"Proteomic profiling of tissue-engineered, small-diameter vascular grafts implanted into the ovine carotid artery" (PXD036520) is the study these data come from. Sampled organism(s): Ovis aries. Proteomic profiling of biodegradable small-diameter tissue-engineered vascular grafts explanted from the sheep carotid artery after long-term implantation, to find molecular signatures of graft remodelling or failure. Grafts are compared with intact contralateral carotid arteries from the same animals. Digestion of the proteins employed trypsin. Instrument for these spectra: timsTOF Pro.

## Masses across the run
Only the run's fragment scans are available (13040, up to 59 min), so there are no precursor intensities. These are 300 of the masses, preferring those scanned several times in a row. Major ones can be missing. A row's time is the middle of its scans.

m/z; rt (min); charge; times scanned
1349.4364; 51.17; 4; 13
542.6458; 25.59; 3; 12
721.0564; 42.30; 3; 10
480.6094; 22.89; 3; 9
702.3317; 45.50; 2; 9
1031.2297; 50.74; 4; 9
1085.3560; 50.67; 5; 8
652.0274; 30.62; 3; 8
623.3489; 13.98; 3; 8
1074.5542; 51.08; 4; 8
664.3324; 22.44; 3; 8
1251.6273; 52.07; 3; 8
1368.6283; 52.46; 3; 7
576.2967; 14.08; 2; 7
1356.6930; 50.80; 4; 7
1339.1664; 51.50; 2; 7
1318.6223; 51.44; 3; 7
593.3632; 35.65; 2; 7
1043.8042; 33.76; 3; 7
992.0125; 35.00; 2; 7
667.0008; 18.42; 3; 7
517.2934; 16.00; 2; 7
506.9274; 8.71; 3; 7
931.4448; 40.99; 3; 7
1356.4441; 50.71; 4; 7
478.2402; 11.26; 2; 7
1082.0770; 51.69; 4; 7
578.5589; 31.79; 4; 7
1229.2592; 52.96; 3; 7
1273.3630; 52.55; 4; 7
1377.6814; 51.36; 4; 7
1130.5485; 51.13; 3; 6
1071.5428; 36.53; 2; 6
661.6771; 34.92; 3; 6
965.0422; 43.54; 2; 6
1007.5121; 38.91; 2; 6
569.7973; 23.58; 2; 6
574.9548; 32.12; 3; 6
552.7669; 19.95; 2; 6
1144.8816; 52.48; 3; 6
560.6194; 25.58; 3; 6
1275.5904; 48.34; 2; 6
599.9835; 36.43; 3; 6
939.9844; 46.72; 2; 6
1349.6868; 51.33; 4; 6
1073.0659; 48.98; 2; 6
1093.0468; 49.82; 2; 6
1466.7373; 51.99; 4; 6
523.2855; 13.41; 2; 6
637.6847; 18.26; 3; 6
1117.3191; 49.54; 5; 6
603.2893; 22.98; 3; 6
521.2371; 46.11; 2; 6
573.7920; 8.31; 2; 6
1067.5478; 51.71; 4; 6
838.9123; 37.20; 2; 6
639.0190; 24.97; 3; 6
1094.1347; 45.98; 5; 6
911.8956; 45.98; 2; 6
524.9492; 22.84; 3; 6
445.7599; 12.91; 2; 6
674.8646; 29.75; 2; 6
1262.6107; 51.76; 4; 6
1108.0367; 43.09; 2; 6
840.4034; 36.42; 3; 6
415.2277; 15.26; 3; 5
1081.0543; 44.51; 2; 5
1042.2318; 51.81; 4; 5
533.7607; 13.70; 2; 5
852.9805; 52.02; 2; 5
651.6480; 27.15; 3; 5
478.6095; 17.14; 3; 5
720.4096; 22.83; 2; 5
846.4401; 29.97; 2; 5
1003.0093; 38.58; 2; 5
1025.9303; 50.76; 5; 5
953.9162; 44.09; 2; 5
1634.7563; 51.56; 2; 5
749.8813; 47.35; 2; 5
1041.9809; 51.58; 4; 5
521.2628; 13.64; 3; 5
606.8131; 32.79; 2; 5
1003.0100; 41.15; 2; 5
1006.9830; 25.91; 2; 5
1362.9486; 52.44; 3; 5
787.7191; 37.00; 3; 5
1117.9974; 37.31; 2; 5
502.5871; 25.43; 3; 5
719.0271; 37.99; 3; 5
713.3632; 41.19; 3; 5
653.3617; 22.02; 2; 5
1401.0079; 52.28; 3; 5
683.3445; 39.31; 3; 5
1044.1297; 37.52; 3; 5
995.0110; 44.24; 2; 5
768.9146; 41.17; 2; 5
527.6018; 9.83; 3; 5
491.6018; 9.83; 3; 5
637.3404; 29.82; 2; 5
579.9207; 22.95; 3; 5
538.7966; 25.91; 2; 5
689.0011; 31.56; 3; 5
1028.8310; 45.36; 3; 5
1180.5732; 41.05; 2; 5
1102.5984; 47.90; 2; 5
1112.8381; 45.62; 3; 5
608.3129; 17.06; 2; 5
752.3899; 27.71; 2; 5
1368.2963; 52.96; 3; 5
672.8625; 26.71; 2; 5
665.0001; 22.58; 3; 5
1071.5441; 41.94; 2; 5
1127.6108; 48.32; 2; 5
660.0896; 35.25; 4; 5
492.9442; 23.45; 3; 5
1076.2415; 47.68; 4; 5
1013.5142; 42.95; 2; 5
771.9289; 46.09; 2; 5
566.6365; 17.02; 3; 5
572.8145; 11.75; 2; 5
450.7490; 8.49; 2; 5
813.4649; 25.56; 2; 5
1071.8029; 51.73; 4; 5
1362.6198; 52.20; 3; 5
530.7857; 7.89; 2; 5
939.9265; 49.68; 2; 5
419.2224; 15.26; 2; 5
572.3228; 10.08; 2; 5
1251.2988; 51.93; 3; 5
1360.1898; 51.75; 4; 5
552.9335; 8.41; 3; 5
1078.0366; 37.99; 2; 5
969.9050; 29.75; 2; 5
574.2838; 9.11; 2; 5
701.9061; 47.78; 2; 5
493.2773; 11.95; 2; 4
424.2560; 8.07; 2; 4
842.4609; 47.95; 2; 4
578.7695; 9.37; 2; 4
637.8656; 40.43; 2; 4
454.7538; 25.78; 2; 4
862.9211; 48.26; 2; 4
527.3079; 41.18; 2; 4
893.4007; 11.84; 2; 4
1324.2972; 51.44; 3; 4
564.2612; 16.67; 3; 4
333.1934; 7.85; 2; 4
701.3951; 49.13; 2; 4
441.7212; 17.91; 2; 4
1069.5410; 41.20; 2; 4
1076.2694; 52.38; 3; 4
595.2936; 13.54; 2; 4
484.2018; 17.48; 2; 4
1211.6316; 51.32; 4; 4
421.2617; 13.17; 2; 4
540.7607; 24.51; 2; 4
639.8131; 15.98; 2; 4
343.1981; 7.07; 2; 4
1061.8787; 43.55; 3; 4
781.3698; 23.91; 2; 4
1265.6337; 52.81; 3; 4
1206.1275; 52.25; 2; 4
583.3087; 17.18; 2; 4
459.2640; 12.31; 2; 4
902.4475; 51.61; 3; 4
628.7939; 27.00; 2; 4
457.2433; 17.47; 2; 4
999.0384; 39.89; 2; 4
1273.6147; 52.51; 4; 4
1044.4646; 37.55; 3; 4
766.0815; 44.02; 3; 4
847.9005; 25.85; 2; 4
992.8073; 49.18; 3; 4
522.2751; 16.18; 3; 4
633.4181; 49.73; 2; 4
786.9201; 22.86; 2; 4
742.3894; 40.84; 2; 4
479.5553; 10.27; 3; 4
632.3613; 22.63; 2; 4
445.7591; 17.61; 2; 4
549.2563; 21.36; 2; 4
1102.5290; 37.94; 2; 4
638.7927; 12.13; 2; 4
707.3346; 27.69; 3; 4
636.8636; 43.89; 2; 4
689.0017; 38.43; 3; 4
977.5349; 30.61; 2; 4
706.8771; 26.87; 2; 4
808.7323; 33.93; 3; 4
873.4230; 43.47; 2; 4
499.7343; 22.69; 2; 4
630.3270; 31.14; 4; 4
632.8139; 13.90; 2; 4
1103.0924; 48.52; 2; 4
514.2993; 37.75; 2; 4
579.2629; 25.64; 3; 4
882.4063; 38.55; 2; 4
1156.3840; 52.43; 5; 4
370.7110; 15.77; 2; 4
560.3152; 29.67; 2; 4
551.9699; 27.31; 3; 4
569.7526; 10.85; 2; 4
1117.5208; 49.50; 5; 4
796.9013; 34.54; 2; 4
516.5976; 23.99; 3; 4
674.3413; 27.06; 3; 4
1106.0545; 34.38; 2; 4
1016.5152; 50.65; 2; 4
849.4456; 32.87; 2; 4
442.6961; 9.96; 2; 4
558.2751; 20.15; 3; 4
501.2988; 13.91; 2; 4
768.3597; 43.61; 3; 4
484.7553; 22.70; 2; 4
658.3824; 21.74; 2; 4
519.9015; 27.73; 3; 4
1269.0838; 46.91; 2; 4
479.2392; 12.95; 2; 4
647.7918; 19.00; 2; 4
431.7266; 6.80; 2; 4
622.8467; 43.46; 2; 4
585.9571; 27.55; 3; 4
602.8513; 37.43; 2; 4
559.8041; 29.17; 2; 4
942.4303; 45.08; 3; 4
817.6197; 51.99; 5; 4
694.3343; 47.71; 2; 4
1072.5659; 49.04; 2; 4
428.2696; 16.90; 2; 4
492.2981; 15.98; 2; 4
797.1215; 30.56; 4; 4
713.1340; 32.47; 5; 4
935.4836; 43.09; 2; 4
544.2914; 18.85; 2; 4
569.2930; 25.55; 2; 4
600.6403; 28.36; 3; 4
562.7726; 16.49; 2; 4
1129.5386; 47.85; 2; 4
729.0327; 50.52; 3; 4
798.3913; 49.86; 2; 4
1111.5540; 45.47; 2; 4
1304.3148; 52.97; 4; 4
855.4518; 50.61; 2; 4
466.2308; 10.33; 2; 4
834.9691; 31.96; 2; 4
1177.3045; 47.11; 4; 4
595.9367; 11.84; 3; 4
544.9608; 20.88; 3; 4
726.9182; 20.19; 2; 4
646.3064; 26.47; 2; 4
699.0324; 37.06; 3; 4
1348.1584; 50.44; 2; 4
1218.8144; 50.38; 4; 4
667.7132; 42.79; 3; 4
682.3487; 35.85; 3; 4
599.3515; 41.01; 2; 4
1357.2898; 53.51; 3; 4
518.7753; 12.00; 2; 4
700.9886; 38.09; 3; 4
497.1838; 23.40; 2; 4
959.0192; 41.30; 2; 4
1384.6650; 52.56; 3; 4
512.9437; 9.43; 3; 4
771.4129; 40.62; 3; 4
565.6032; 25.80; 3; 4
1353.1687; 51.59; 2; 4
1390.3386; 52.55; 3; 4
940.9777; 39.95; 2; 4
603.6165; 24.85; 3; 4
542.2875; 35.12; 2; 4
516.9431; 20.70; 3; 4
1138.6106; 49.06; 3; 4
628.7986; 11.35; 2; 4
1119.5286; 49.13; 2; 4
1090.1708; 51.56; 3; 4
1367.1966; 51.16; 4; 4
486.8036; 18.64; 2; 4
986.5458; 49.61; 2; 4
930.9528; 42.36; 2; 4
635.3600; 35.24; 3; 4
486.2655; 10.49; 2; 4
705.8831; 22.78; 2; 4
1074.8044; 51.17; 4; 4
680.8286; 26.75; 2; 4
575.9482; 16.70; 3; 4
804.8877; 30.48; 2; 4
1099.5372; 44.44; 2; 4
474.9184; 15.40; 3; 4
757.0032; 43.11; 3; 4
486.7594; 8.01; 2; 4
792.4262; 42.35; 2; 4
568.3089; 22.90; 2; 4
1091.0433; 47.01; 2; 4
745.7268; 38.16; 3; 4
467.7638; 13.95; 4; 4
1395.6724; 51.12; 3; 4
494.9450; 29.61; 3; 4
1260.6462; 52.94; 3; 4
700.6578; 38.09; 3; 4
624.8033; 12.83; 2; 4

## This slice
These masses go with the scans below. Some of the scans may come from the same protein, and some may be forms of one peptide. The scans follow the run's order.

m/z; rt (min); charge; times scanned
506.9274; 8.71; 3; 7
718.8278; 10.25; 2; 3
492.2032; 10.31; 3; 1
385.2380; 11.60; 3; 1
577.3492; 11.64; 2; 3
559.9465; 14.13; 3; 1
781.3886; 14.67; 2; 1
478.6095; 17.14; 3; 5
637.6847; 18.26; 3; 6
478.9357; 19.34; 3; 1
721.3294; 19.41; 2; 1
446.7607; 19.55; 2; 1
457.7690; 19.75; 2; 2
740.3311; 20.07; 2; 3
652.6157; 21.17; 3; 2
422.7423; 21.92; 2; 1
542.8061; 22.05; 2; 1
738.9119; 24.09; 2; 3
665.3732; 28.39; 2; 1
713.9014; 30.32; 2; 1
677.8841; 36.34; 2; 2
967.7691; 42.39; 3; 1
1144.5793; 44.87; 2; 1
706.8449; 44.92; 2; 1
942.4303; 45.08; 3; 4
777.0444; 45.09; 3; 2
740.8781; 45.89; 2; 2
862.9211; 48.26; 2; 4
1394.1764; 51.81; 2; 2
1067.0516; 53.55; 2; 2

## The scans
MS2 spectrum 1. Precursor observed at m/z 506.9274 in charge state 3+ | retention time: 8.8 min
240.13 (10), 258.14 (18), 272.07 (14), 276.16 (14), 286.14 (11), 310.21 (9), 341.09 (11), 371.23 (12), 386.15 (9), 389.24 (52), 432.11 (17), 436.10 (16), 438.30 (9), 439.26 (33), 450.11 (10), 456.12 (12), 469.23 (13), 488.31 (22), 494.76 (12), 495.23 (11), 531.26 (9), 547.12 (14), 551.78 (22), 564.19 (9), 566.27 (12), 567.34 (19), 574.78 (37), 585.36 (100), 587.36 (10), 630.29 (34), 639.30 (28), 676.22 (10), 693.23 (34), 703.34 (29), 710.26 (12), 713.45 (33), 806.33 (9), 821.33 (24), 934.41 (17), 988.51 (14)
Identified fragments:
258.14,y2-H2O
276.16,y2
310.21,int. PVL
371.23,b3
389.24,y3
436.10,int. C[Carbamidomethyl]C[Carbamidomethyl]D
438.30,int. KPVL
439.26,int. PVLE
450.11,int. EC[Carbamidomethyl]C[Carbamidomethyl]
469.23,y11+++
488.31,y4
494.76,y8++
531.26,b4
564.19,int. C[Carbamidomethyl]C[Carbamidomethyl]DK
567.34,y5-H2O
574.78,y9++
585.36,y5
630.29,y10-H2O++
639.30,y10++
703.34,y11++
713.45,y6
806.33,b6
934.41,b7
988.51,y8
Top candidate: LKEC[Carbamidomethyl]C[Carbamidomethyl]DKPVLEK [0.99]
Protein: Albumin (ALB, P14639)

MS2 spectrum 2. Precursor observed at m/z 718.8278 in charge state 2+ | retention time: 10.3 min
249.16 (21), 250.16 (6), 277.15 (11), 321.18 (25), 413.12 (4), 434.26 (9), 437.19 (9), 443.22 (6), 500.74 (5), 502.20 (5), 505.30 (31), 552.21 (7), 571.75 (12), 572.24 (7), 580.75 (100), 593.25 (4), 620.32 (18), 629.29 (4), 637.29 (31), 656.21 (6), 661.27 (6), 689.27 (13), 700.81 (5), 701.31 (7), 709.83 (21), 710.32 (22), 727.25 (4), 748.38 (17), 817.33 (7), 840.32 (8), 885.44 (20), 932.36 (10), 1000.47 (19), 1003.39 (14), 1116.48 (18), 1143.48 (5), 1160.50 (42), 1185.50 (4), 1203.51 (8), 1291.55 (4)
Identified fragments:
249.16,a2
277.15,b2
321.18,y3
413.12,int. C[Carbamidomethyl]DH
434.26,y4
437.19,b3
443.22,y8++
500.74,y9++
502.20,b8++
505.30,y5
552.21,b4
571.75,y10-H2O++
572.24,y10-NH3++
580.75,y10++
593.25,b10-H2O++
620.32,y6
637.29,y11++
661.27,a5
689.27,b5
709.83,p-H2O++
710.32,p-H2O++ 13C
748.38,y7
817.33,b6
885.44,y8
932.36,b7
1000.47,y9
1003.39,b8
1116.48,b9
1143.48,y10-NH3
1160.50,y10
1185.50,b10-H2O
1203.51,b10
Top candidate: YIC[Carbamidomethyl]DHQDALSSK [0.99]
Protein: Albumin (ALB, P14639)

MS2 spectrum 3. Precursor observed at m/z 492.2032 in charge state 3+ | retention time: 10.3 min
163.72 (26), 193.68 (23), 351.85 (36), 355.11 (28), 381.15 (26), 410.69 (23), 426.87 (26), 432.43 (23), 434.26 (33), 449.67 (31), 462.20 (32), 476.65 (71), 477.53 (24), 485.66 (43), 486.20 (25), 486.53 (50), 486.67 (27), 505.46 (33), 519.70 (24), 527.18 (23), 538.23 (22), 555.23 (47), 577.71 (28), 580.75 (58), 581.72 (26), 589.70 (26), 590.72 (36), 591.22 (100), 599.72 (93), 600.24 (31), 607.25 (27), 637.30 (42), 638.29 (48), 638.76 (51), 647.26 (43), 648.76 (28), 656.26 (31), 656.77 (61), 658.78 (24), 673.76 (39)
Relative to scan 2, the neutral mass is about 37.95 Da heavier. Shared peaks include that scan's y4. Shifted by that mass, divided by the ion's charge: that scan's y8++ to 462.20, y10++ to 599.72, y11++ to 656.26.
Identified fragments:
381.15,int. DHQ
434.26,y4
462.20,y8++
476.65,b7-H2O++
485.66,b7++
486.20,p-H2O+++
486.53,p-NH3+++
577.71,b9++
590.72,y10-H2O++
591.22,y10-NH3++
599.72,y10++
647.26,y11-H2O++
656.26,y11++
Top candidate: YIC[Carbamidomethyl]DHQDALSSK with a calcium ion in place of two protons (+37.947 Da); the site is not settled [0.90]
Protein: Albumin (ALB, P14639)

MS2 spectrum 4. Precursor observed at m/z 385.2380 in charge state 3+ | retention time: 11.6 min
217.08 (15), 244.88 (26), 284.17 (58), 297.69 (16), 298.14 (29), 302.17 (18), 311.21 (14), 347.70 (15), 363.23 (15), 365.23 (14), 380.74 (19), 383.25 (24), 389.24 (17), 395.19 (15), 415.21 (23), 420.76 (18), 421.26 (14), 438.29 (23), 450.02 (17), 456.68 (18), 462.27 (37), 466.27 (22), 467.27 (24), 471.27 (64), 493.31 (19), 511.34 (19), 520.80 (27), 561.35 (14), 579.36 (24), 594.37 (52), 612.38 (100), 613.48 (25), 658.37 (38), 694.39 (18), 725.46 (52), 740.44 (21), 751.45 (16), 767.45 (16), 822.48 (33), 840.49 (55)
Identified fragments:
217.08,int. TD
284.17,y2
297.69,y5-H2O++
363.23,y6++
365.23,y3-H2O
383.25,y3
462.27,y8-H2O++
471.27,y8++
511.34,y4
520.80,y9++
594.37,y5-H2O
612.38,y5
725.46,y6
822.48,y7-H2O
840.49,y7
Top candidate: IVTDLTKVHK [0.50]; LVTDLTKVHK [0.50]
The sequence fits with Ile and with Leu.
Protein: Albumin (ALB, P14639)

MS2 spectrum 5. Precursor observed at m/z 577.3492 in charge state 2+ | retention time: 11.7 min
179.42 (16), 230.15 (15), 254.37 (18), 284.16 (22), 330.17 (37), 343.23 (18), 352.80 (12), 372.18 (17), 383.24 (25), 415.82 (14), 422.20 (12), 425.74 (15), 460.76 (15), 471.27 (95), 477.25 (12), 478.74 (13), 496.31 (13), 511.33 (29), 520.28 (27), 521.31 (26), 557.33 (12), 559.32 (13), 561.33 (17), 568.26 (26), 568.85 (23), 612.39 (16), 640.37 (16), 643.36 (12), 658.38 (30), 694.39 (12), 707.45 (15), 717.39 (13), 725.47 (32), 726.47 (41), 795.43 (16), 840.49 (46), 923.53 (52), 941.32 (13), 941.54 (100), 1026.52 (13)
Identified fragments:
230.15,int. TK
330.17,int. TDL
343.23,int. LTK
383.24,y3
471.27,y8++
511.33,y4
568.85,p-NH3++
612.39,y5
643.36,b6
707.45,y6-H2O
725.47,y6
840.49,y7
923.53,y8-H2O
941.54,y8
Top candidate: IVTDLTKVHK [0.50]; LVTDLTKVHK [0.50]
The sequence fits with Ile and with Leu.
Protein: Albumin (ALB, P14639)

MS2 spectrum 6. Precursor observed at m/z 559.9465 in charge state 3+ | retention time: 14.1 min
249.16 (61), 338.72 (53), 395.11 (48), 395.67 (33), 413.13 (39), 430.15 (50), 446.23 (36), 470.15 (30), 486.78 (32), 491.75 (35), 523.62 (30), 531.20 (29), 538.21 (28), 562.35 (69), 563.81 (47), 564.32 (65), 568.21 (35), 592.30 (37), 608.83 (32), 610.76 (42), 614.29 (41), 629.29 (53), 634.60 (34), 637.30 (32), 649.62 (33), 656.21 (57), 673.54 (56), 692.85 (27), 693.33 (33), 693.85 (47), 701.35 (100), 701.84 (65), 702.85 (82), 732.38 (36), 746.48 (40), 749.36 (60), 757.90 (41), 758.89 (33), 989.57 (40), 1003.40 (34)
Relative to scan 2, this peptide measures about 241.18 Da heavier. Recurring here: scan 2's b8. Moved by the same mass, divided by the ion's charge: that scan's y3 to 562.35 (y5 here), y5 to 746.48 (y7 here), y7 to 989.57 (y9 here), y8++ to 563.81 (y10++ here), y10++ to 701.35 (y12++ here).
Identified fragments:
249.16,a2
413.13,int. C[Carbamidomethyl]DH
486.78,y9-NH3++
562.35,y5
563.81,y10++
564.32,y10++ 13C
692.85,y12-NH3++
701.35,y12++
746.48,y7
749.36,y13-NH3++
757.90,y13++
989.57,y9
1003.40,b8
Top candidate: YIC[Carbamidomethyl]DHQDALSSKLK [0.90]
Protein: Albumin (ALB, P14639)

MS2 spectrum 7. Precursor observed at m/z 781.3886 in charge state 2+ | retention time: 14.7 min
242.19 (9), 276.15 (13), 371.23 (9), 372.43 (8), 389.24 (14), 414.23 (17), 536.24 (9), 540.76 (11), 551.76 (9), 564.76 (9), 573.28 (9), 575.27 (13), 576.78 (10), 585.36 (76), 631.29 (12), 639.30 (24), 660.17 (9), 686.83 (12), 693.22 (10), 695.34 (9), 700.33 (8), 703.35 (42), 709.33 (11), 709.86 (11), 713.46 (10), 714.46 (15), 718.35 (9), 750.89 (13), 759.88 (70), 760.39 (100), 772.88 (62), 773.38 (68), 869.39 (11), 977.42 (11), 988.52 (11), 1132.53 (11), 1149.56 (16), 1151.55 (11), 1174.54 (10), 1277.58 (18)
Against scan 1, the neutral mass is about 43.00 Da heavier. Shared peaks include scan 1's y2, y3, y5, y6, y8, y10++ and y11++. Moved by the same mass: scan 1's b3 to 414.23, b7 to 977.42.
Identified fragments:
276.15,y2
371.23,y3-H2O
389.24,y3
414.23,b3
585.36,y5
639.30,y10++
703.35,y11++
713.46,y6
772.88,p-NH3++
773.38,p-NH3++ 13C
977.42,b7
988.52,y8
1277.58,y10
Top candidate: [Carbamyl]-LKEC[Carbamidomethyl]C[Carbamidomethyl]DKPVLEK [0.85]; something unlisted [0.15]
Protein: Albumin (ALB, P14639)

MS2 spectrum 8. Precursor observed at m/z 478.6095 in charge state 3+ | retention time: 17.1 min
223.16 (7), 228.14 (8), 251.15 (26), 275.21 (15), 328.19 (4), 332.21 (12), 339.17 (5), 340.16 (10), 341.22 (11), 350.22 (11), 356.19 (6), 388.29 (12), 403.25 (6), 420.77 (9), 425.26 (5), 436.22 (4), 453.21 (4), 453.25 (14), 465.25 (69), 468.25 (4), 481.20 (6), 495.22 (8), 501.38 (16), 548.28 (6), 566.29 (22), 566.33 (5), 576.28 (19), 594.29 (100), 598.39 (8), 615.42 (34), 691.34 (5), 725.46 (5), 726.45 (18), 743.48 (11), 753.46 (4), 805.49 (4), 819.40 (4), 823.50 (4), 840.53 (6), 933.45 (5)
Identified fragments:
223.16,a2
228.14,int. NL
251.15,b2
275.21,y2
328.19,int. LVD
332.21,b3-H2O
340.16,int. PQN
341.22,int. NLI
350.22,b3
356.19,int. QNL
388.29,y3
420.77,y7++
453.25,int. PQNL
465.25,b4
501.38,y4
566.29,a5
566.33,int. PQNLI
576.28,b5-H2O
594.29,b5
598.39,y5-NH3
615.42,y5
691.34,b6
726.45,y6-NH3
743.48,y6
819.40,b7
823.50,y7-NH3
840.53,y7
Top candidate: HLVDEPQNLIKK [0.99]
Protein: Albumin (ALB, P14639)

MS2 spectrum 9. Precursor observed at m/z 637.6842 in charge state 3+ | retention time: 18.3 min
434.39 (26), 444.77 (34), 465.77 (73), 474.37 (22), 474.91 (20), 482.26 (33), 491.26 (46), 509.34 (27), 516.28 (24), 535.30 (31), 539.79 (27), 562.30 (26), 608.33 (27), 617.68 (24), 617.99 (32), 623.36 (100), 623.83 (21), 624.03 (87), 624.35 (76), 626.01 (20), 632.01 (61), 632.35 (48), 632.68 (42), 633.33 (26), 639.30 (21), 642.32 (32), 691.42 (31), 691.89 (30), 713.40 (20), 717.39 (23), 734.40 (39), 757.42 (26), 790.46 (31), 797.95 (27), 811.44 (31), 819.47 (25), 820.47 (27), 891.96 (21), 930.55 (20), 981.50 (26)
Identified fragments:
465.77,y8++
482.26,b8-H2O++
491.26,b8++
539.79,b9++
623.83,b11-H2O++
632.01,p-NH3+++
713.40,y12++
717.39,y6-NH3
734.40,y6
819.47,y14++
981.50,b8
Top candidate: LC[Carbamidomethyl]VLHEKTPVSEKVTK[Carbamyl] [0.30]; LC[Carbamidomethyl]VLHEKTPVSEK[Carbamyl]VTK [0.05]; something unlisted [0.65]
Localization is not certain.
Protein: Albumin (ALB, P14639), if the peptide is right

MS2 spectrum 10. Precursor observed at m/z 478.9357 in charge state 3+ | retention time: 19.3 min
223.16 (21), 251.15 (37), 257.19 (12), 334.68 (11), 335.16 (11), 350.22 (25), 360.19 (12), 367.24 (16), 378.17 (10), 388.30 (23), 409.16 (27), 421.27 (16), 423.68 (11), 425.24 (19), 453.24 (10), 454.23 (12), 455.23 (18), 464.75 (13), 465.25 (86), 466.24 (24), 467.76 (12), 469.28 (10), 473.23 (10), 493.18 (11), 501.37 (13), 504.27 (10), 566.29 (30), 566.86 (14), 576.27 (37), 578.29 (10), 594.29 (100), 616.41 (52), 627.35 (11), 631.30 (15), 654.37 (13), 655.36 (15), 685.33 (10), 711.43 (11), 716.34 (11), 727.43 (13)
Against scan 8, the neutral mass is about 0.98 Da heavier. Recurring here: scan 8's b2, b3, b4, b5, y3 and y4. Shifted by that mass, divided by the ion's charge: scan 8's y7++ to 421.27.
Identified fragments:
223.16,a2
251.15,b2
350.22,b3
388.30,y3
421.27,y7++
465.25,b4
501.37,y4
576.27,b5-H2O
594.29,b5
616.41,y5
727.43,y6-NH3
Top candidate: HLVDEPQN[Deamidated]LIKK [0.95]
Protein: Albumin (ALB, P14639)

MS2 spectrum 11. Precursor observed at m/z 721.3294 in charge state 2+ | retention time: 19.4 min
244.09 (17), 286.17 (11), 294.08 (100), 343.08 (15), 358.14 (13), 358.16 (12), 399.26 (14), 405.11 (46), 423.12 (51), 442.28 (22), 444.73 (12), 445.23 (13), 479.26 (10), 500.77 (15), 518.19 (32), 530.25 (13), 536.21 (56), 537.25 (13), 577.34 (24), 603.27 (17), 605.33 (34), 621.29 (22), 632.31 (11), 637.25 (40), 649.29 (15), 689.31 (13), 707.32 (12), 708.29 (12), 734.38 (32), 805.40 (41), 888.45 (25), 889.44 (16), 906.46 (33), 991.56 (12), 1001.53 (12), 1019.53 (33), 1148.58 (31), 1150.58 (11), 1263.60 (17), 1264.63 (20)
Identified fragments:
286.17,int. ATL
294.08,y2
358.16,int. LED
405.11,y3-H2O
423.12,y3
444.73,b8-H2O++
445.23,b8-H2O++ 13C
518.19,y4-H2O
536.21,y4
577.34,a5
605.33,b5
632.31,b11++
637.25,y5
708.29,y6
734.38,b6
805.40,b7
888.45,b8-H2O
889.44,b8-NH3
906.46,b8
1001.53,b9-H2O
1019.53,b9
1148.58,b10
1263.60,b11
Top candidate: LAKEYEATLEDC[Carbamidomethyl] [0.99]
Protein: Albumin (ALB, P14639)

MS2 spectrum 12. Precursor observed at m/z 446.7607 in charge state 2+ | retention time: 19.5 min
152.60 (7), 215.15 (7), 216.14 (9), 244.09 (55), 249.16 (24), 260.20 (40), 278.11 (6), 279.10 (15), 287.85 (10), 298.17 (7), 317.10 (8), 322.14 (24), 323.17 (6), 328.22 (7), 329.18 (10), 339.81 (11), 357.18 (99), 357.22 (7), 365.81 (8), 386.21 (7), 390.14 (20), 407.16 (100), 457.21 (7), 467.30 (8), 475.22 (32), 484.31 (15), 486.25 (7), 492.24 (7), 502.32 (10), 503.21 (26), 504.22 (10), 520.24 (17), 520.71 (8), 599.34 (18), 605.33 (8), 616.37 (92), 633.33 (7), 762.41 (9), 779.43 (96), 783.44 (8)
Identified fragments:
244.09,int. NE
249.16,a2
260.20,y2
278.11,int. YN
357.18,int. NEI
407.16,int. YNE
484.31,y4-H2O
502.32,y4
503.21,b4-NH3
520.24,b4
599.34,y5-NH3
605.33,a5
616.37,y5
633.33,b5
762.41,y6-NH3
779.43,y6
Top candidate: LYNEIIK [0.99]
Protein: Lipase A, lysosomal acid type (LIPA, A0AC11EVR1)

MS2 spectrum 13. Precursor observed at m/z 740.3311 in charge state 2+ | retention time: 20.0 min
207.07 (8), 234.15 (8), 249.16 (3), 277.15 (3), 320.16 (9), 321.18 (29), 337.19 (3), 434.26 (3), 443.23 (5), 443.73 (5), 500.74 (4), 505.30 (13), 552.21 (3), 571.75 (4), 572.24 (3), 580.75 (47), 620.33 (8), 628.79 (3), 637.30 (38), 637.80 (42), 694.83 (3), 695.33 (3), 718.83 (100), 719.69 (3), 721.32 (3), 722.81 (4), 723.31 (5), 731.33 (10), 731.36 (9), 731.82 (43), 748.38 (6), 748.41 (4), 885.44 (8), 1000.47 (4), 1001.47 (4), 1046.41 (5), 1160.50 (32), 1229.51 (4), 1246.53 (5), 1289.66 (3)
Against scan 2, the neutral mass is about 43.01 Da heavier. Shared peaks include scan 2's y7, y8, y8++, y9, y9++, y10, y10++ and y11++. Shifted by that mass: that scan's b2 to 320.16, b8 to 1046.41, b10 to 1246.53.
Identified fragments:
207.07,b1
234.15,y2
320.16,b2
321.18,y3
434.26,y4
443.23,y8++
443.73,y8++ 13C
500.74,y9++
505.30,y5
571.75,y10-H2O++
572.24,y10-NH3++
580.75,y10++
620.33,y6
628.79,y11-NH3++
637.30,y11++
637.80,y11++ 13C
731.33,p-H2O++
731.36,y7-NH3
731.82,p-NH3++
748.38,y7
885.44,y8
1000.47,y9
1001.47,y9 13C
1046.41,b8
1160.50,y10
1229.51,b10-NH3
1246.53,b10
Top candidate: [Carbamyl]-YIC[Carbamidomethyl]DHQDALSSK [0.90]
Protein: Albumin (ALB, P14639)

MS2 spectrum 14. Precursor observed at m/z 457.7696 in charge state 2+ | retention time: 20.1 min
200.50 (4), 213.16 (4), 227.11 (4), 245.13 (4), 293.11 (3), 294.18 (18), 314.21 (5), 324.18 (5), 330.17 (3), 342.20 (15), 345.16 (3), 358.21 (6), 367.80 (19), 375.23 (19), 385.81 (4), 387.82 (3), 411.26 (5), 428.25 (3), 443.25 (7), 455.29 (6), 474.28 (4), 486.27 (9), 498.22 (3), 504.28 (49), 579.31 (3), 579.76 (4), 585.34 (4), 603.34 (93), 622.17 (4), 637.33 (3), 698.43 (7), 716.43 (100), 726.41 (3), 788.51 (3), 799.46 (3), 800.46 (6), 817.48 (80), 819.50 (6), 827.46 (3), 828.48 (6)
Identified fragments:
245.13,y2-NH3
294.18,b3-H2O
314.21,int. TLV
342.20,int. LVE
358.21,y3-NH3
375.23,y3
411.26,b4
443.25,int. TLVE
486.27,y4-H2O
504.28,y4
585.34,y5-H2O
603.34,y5
716.43,y6
799.46,y7-H2O
800.46,y7-NH3
817.48,y7
Top candidate: PTLVEISR [0.99]
Protein: Albumin (ALB, P14639)

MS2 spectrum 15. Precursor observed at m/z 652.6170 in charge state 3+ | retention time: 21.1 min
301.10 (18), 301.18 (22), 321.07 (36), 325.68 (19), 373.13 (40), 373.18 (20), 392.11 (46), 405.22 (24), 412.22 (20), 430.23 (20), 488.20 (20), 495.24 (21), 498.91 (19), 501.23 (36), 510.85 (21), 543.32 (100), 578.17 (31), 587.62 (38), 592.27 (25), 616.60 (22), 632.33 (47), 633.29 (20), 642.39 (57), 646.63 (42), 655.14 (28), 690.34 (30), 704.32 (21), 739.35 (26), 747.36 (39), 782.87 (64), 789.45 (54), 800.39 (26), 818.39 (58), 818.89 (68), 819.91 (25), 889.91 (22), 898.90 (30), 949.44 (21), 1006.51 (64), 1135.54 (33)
Identified fragments:
301.18,y3
321.07,b2
392.11,b3
412.22,y4-H2O
430.23,y4
488.20,int. DDKE
495.24,y9-NH3++
543.32,y5
578.17,b5
632.33,y11++
642.39,y6
747.36,y13++
782.87,y14++
789.45,y7
818.39,y15++
818.89,y15++ 13C
1006.51,y9
1135.54,y10
Top candidate: C[Carbamidomethyl]C[Carbamidomethyl]AADDKEGC[Carbamidomethyl]FVLEGPK [0.99]
Protein: Albumin (ALB, P14639)

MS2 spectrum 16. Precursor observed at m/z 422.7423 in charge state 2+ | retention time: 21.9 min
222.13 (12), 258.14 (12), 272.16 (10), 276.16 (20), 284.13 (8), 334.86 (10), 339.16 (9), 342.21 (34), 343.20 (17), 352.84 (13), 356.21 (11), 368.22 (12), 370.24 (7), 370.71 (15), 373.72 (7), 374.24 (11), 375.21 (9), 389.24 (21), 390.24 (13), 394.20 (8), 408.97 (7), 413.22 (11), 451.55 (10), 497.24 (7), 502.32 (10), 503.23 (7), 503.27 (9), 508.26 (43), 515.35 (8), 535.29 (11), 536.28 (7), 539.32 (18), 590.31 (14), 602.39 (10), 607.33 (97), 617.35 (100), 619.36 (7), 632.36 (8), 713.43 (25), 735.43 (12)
Identified fragments:
258.14,y2-H2O
276.16,y2
389.24,y3
502.32,y4
617.35,y5
Top candidate: NIDILEK [0.98]
Protein: Pantetheinase (JEQ12_018854, A0A836D0X1)

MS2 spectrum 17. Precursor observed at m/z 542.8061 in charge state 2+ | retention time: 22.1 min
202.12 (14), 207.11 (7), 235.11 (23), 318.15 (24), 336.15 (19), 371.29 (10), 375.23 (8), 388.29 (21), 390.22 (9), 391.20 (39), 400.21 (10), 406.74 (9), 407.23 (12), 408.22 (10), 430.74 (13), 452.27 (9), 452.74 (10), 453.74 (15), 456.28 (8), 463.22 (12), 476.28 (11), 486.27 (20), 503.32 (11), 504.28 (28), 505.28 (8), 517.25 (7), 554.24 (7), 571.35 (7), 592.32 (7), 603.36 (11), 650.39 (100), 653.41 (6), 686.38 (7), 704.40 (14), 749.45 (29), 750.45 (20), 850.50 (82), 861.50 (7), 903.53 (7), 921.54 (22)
Identified fragments:
207.11,a2
235.11,b2
318.15,b3-H2O
336.15,b3
375.23,y6++
388.29,y3
391.20,int. FDK
452.27,y8-H2O++
463.22,int. TVFD
503.32,y4
504.28,int. FDKL
650.39,y5
749.45,y6
850.50,y7
903.53,y8-H2O
921.54,y8
Top candidate: YATVFDKLK [0.99]
Protein: Albumin (ALB, P14639)

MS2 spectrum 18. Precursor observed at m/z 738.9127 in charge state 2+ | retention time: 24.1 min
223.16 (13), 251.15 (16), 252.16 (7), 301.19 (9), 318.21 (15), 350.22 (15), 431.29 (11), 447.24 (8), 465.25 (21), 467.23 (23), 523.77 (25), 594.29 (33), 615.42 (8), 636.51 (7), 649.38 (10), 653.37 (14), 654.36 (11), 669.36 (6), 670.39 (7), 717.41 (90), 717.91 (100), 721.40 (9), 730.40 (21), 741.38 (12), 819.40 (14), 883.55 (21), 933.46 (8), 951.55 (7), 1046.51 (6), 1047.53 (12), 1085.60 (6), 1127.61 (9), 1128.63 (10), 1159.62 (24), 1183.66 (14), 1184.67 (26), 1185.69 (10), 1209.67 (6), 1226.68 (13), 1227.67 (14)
Compared with scan 8, this peptide measures about 43.00 Da heavier. Recurring here: that scan's b2, b3, b4, b5 and b7. Shifted by that mass: that scan's y2 to 318.21, y3 to 431.29, y7 to 883.55.
Identified fragments:
223.16,a2
251.15,b2
301.19,y2-NH3
318.21,y2
350.22,b3
431.29,y3
447.24,b4-H2O
465.25,b4
467.23,b8++
523.77,b9++
594.29,b5
670.39,y11++
730.40,p-NH3++
819.40,b7
883.55,y7
933.46,b8
1046.51,b9
1127.61,y9
1159.62,b10
1226.68,y10
1227.67,y10 13C
Top candidate: HLVDEPQNLIK[Carbamyl]K [0.85]; something unlisted [0.15]
Protein: Albumin (ALB, P14639)

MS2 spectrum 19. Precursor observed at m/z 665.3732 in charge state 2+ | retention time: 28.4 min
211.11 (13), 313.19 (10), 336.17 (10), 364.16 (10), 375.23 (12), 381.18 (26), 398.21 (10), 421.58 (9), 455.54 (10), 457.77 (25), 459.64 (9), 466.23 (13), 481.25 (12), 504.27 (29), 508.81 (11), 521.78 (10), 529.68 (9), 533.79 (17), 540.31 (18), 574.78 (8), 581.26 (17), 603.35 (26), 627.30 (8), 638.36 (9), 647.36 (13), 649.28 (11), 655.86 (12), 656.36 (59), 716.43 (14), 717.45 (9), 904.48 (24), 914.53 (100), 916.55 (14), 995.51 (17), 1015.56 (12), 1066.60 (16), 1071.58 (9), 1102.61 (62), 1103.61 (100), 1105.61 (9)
Against scan 14, this peptide measures about 415.21 Da heavier. Recurring here: scan 14's y3, y4, y5 and y6.
Identified fragments:
211.11,b2-NH3
375.23,y3
398.21,b4-H2O
457.77,y8++
504.27,y4
603.35,y5
656.36,p-H2O++
716.43,y6
914.53,y8
1015.56,y9
1102.61,y10
Top candidate: QVSTPTLVEISR [0.99]
Protein: Albumin (ALB, P14639)

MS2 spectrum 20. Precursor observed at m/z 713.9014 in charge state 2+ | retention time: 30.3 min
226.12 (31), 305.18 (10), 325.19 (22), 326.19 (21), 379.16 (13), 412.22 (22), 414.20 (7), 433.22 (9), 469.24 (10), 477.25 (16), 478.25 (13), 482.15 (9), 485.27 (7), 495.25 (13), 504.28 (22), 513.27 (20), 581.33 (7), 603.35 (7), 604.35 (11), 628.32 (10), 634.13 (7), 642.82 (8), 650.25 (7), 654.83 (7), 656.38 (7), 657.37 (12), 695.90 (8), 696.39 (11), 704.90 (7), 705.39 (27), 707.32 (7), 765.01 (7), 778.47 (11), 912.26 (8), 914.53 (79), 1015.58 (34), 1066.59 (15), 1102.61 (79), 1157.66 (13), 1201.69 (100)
Against scan 19, this peptide measures about 97.06 Da heavier. The peaks in common include that scan's y4, y5, y8, y9 and y10.
Identified fragments:
226.12,b2
325.19,b3
412.22,b4
495.25,b5-H2O
504.28,y4
513.27,b5
603.35,y5
704.90,p-H2O++
705.39,p-NH3++
914.53,y8
1015.58,y9
1102.61,y10
1201.69,y11
Top candidate: PQVSTPTLVEISR [0.99]
Protein: Albumin (ALB, P14639)

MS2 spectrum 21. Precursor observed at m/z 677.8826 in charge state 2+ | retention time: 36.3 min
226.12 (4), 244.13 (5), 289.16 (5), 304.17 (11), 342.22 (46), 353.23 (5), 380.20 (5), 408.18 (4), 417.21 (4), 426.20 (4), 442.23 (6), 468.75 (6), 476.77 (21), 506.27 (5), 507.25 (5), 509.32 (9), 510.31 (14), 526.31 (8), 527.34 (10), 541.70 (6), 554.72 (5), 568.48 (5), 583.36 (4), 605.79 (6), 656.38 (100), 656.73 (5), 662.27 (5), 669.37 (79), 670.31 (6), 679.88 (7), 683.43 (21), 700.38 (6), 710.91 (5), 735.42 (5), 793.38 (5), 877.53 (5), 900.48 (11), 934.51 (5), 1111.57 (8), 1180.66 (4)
Identified fragments:
304.17,b2
342.22,y6++
353.23,int. PVR
476.77,y9++
510.31,y4-NH3
526.31,y10++
527.34,y4
669.37,p-NH3++
683.43,y6
934.51,y9-H2O
1180.66,b11
Top candidate: [Carbamyl]-FLVGPDGVPVRR [0.35]; something unlisted [0.65]
Protein: Glutathione peroxidase 1 (GPX1, A0AC11CAF9), if the peptide is right

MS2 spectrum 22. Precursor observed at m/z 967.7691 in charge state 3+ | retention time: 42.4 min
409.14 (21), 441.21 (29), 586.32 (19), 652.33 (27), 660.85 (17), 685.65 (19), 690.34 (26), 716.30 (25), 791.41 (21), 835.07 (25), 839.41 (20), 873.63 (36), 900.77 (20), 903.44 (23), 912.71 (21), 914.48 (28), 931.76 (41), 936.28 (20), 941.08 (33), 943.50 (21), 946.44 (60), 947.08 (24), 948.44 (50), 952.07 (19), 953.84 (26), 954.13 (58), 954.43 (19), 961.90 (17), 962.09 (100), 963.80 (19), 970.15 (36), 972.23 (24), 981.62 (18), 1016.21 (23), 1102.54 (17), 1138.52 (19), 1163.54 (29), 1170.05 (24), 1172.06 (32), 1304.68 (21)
Identified fragments:
946.44,p-CH4SO+++
962.09,p-NH3+++
1170.05,y19++
Top candidate: [Carbamyl]-C[Carbamidomethyl]C[Carbamidomethyl]AKPESERM[Oxidation]PC[Carbamidomethyl]TEDYLSLILNR [0.15]; C[Carbamidomethyl]C[Carbamidomethyl]AK[Carbamyl]PESERM[Oxidation]PC[Carbamidomethyl]TEDYLSLILNR [0.10]; something unlisted [0.75]
Localization is not certain.
Protein: Albumin (ALB, P14639), if the peptide is right

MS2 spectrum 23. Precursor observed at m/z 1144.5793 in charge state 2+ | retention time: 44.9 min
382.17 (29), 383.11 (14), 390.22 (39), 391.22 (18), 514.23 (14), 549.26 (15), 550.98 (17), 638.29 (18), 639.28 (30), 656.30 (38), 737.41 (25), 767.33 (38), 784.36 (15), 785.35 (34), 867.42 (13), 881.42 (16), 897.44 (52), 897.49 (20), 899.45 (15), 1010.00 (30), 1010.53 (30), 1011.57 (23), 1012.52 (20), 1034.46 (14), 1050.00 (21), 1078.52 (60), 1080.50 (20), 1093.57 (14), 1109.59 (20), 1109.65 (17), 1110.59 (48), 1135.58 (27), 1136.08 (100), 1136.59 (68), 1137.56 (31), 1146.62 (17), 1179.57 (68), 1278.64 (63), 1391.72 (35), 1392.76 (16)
Identified fragments:
382.17,b4-H2O
390.22,y3
638.29,b7-H2O
639.28,b7-NH3
656.30,b7
737.41,y6
767.33,b8-NH3
784.36,b8
897.44,b9
1010.53,b10
1078.52,y9
1109.59,b11
1135.58,p-H2O++
1136.08,p-NH3++
1179.57,y10
1278.64,y11
1391.72,y12
Top candidate: QAAEQGAQIIVTPEDALYGWK [0.90]
Protein: Pantetheinase (JEQ12_018854, A0A836D0X1)

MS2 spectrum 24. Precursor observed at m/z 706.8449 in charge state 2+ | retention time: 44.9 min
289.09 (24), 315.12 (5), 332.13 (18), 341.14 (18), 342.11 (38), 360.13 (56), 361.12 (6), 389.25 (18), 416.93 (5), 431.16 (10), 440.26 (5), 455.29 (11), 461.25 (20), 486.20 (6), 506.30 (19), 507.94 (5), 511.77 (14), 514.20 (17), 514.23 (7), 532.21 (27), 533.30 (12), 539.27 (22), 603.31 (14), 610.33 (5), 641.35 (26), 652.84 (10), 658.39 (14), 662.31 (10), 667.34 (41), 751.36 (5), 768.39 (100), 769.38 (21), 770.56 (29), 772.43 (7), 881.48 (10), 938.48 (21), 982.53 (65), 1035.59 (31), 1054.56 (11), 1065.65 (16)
Identified fragments:
289.09,b2
332.13,a3
342.11,b3-H2O
360.13,b3
389.25,y3
431.16,b4
514.20,b5-H2O
532.21,b5
667.34,y5
751.36,y6-NH3
768.39,y6
881.48,y7
982.53,y8
Top candidate: [Acetyl]-MDAATLTYDTLR [0.90]
Protein: Autophagy related 4B cysteine peptidase (ATG4B, A0AC11AJE0)

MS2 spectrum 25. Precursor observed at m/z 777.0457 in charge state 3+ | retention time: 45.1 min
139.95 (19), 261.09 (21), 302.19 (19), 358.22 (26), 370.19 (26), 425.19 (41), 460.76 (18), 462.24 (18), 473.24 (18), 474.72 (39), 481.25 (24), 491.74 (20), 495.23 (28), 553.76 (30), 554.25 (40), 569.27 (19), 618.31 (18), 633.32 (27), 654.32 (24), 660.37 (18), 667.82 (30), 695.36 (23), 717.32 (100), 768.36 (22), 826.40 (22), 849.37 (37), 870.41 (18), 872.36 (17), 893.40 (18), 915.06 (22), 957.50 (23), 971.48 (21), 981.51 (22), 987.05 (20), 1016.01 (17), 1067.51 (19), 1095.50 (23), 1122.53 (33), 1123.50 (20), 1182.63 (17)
Identified fragments:
261.09,b2-NH3
425.19,b7++
474.72,b8++
554.25,y4
633.32,b11++
667.82,b12-H2O++
717.32,y5
849.37,b7
1067.51,a9
1095.50,b9
Top candidate: NYQEAKDVFLGSFLYEYSR [0.90]
Protein: Albumin (ALB, P14639)

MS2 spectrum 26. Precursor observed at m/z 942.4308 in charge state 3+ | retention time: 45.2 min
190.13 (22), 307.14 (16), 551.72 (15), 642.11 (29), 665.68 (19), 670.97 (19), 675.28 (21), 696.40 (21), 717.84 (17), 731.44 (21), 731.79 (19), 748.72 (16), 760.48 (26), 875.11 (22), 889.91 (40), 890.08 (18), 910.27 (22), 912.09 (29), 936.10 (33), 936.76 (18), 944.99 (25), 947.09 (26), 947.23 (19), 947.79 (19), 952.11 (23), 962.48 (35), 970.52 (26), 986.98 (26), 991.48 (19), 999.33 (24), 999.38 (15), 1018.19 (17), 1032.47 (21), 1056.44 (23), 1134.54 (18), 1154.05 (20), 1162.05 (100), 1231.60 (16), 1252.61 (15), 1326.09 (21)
Identified fragments:
936.76,p-NH3+++
999.38,b16++
1162.05,y19++
1252.61,y21-H2O++
1326.09,b22++
Top candidate: C[Pyro-carbamidomethyl]C[Carbamidomethyl]AKPESERMPC[Carbamidomethyl]TEDYLSLILNR [0.35]; something unlisted [0.65]
Protein: Albumin (ALB, P14639), if the peptide is right

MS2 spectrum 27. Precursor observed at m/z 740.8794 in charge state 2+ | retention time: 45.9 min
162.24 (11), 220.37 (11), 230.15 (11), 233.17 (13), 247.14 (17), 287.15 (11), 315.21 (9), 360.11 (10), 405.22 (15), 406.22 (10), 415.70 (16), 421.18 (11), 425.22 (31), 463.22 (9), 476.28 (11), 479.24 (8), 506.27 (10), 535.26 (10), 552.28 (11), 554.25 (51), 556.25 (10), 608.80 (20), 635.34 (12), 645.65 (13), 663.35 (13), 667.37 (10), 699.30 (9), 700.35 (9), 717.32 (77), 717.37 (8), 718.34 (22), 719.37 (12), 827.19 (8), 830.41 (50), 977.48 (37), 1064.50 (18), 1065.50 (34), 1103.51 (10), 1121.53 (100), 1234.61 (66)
Identified fragments:
247.14,b2
405.22,int. FLGS
415.70,y6++
425.22,y3
554.25,y4
608.80,y10-H2O++
699.30,y5-H2O
717.32,y5
830.41,y6
977.48,y7
1064.50,y8
1103.51,y9-H2O
1121.53,y9
1234.61,y10
Top candidate: VFLGSFLYEYSR [0.99]
Protein: Albumin (ALB, P14639)

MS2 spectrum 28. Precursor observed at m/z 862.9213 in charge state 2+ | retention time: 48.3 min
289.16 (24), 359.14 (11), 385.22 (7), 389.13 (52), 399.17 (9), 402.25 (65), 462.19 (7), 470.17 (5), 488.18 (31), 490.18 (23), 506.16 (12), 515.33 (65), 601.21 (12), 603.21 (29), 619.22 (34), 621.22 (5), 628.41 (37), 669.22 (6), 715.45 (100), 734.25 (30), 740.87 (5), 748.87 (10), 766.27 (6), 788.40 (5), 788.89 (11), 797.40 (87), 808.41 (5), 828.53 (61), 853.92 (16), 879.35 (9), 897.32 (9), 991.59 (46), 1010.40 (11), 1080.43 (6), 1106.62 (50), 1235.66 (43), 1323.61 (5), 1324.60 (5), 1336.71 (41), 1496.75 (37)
Identified fragments:
289.16,y2
359.14,int. PC[Carbamidomethyl]T
385.22,y3-NH3
389.13,b3
402.25,y3
462.19,a4
488.18,int. PC[Carbamidomethyl]TE
490.18,b4
506.16,int. C[Carbamidomethyl]TED
515.33,y4
601.21,b5-H2O
603.21,int. PC[Carbamidomethyl]TED
619.22,b5
628.41,y5
715.45,y6
734.25,b6
748.87,y12++
766.27,int. PC[Carbamidomethyl]TEDY
788.40,y13-H2O++
788.89,y13-NH3++
797.40,y13++
828.53,y7
853.92,p-H2O++
897.32,b7
991.59,y8
1010.40,b8
1106.62,y9
1235.66,y10
1323.61,b11
1324.60,b11 13C
1336.71,y11
1496.75,y12
Top candidate: MPC[Carbamidomethyl]TEDYLSLILNR [0.99]
Protein: Albumin (ALB, P14639)

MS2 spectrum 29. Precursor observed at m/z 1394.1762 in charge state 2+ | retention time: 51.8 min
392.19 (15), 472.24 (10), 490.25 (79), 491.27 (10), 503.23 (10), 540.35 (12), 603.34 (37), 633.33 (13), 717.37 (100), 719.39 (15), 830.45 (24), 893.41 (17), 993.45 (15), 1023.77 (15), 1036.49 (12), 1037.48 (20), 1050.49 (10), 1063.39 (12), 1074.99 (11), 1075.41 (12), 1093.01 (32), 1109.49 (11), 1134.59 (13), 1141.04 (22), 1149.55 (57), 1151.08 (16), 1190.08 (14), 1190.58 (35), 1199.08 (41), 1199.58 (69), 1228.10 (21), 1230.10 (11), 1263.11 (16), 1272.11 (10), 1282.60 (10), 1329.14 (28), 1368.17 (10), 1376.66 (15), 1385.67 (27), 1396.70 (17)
Identified fragments:
472.24,y5-H2O
490.25,y5
603.34,y6
633.33,b6
717.37,y7
830.45,y8
893.41,b8
1093.01,b20++
1109.49,b10
1141.04,b21-NH3++
1149.55,b21++
1190.08,b22-H2O++
1190.58,b22-NH3++
1199.08,b22++
1199.58,b22++ 13C
1385.67,p-NH3++
Top candidate: TLSSMIMEDTSGDYKNALLNLVGSDL [0.90]
Protein: Uncharacterized protein (LOC101114082, A0AC11D7C3)

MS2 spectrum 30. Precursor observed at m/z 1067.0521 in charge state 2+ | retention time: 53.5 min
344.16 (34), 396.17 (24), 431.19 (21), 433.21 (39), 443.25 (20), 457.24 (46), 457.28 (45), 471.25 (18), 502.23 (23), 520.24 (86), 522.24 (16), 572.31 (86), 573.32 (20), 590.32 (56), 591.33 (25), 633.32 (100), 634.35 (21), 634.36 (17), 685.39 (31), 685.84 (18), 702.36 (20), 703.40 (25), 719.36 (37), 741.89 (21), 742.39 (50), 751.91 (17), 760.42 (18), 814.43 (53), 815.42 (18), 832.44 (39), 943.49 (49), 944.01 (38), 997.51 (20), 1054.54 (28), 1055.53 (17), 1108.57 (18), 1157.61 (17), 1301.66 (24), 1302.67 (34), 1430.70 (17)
Identified fragments:
344.16,int. SQGA
433.21,y5
443.25,int. LTID
457.28,b4-H2O
471.25,int. IDIE
502.23,y6-H2O
520.24,y6
572.31,b5-H2O
590.32,b5
633.32,y7
685.39,b6-H2O
703.40,b6
814.43,b7-H2O
832.44,b7
1157.61,b10
1301.66,y13
1302.67,y13 13C
1430.70,y14
Top candidate: FLTIDIEPDIETLLSQGASA [0.90]
Protein: Glutathione peroxidase 1 (GPX1, A0AC11CAF9)

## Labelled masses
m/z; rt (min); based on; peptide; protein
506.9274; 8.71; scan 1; LKEC[Carbamidomethyl]C[Carbamidomethyl]DKPVLEK; ALB
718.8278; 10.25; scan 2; YIC[Carbamidomethyl]DHQDALSSK; ALB
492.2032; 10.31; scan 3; YIC[Carbamidomethyl]DHQDALSSK plus a calcium ion in place of two protons (+37.947 Da), site not determined; ALB
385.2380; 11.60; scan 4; IVTDLTKVHK (I or L uncertain); ALB
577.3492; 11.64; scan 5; IVTDLTKVHK (I or L uncertain); ALB
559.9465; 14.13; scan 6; YIC[Carbamidomethyl]DHQDALSSKLK; ALB
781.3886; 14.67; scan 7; [Carbamyl]-LKEC[Carbamidomethyl]C[Carbamidomethyl]DKPVLEK; ALB
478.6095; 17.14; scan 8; HLVDEPQNLIKK; ALB
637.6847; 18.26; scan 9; LC[Carbamidomethyl]VLHEKTPVSEKVTK[Carbamyl] (only a guess); ALB, if the peptide is right
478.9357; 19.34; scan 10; HLVDEPQN[Deamidated]LIKK; ALB
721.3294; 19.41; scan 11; LAKEYEATLEDC[Carbamidomethyl]; ALB
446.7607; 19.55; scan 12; LYNEIIK; LIPA
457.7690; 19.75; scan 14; PTLVEISR; ALB
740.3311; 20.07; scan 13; [Carbamyl]-YIC[Carbamidomethyl]DHQDALSSK; ALB
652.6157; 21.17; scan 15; C[Carbamidomethyl]C[Carbamidomethyl]AADDKEGC[Carbamidomethyl]FVLEGPK; ALB
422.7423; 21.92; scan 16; NIDILEK; Pantetheinase (A0A836D0X1)
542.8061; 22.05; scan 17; YATVFDKLK; ALB
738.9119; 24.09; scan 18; HLVDEPQNLIK[Carbamyl]K; ALB
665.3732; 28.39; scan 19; QVSTPTLVEISR; ALB
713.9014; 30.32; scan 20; PQVSTPTLVEISR; ALB
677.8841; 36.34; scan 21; [Carbamyl]-FLVGPDGVPVRR (only a guess); GPX1, if the peptide is right
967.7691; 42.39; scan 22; [Carbamyl]-C[Carbamidomethyl]C[Carbamidomethyl]AKPESERM[Oxidation]PC[Carbamidomethyl]TEDYLSLILNR (only a guess); ALB, if the peptide is right
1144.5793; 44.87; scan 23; QAAEQGAQIIVTPEDALYGWK; Pantetheinase (A0A836D0X1)
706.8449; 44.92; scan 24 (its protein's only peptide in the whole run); [Acetyl]-MDAATLTYDTLR; ATG4B (rests on one peptide)
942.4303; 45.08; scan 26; C[Pyro-carbamidomethyl]C[Carbamidomethyl]AKPESERMPC[Carbamidomethyl]TEDYLSLILNR (only a guess); ALB, if the peptide is right
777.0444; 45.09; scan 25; NYQEAKDVFLGSFLYEYSR; ALB
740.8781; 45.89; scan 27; VFLGSFLYEYSR; ALB
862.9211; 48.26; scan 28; MPC[Carbamidomethyl]TEDYLSLILNR; ALB
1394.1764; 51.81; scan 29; TLSSMIMEDTSGDYKNALLNLVGSDL; Uncharacterized protein (A0AC11D7C3)
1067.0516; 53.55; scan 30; FLTIDIEPDIETLLSQGASA; GPX1

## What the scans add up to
- Scans 1, 2, 3, 4, 5, 6, 7, 8, 10, 11, 13, 14, 15, 17, 18, 19, 20, 25, 27 and 28: 14 peptides of Albumin (ALB, P14639). These scans cover residues 257-266, 286-309, 341-359, 372-383, 393-413, 439-451, 469-482 and 581-597 of its 607 residues. Scans 9, 22 and 26 may belong here too.
- Scans 16 and 23: 2 peptides of Pantetheinase (JEQ12_018854, A0A836D0X1). These scans cover residues 496-502 and 506-526 of its 1524 residues.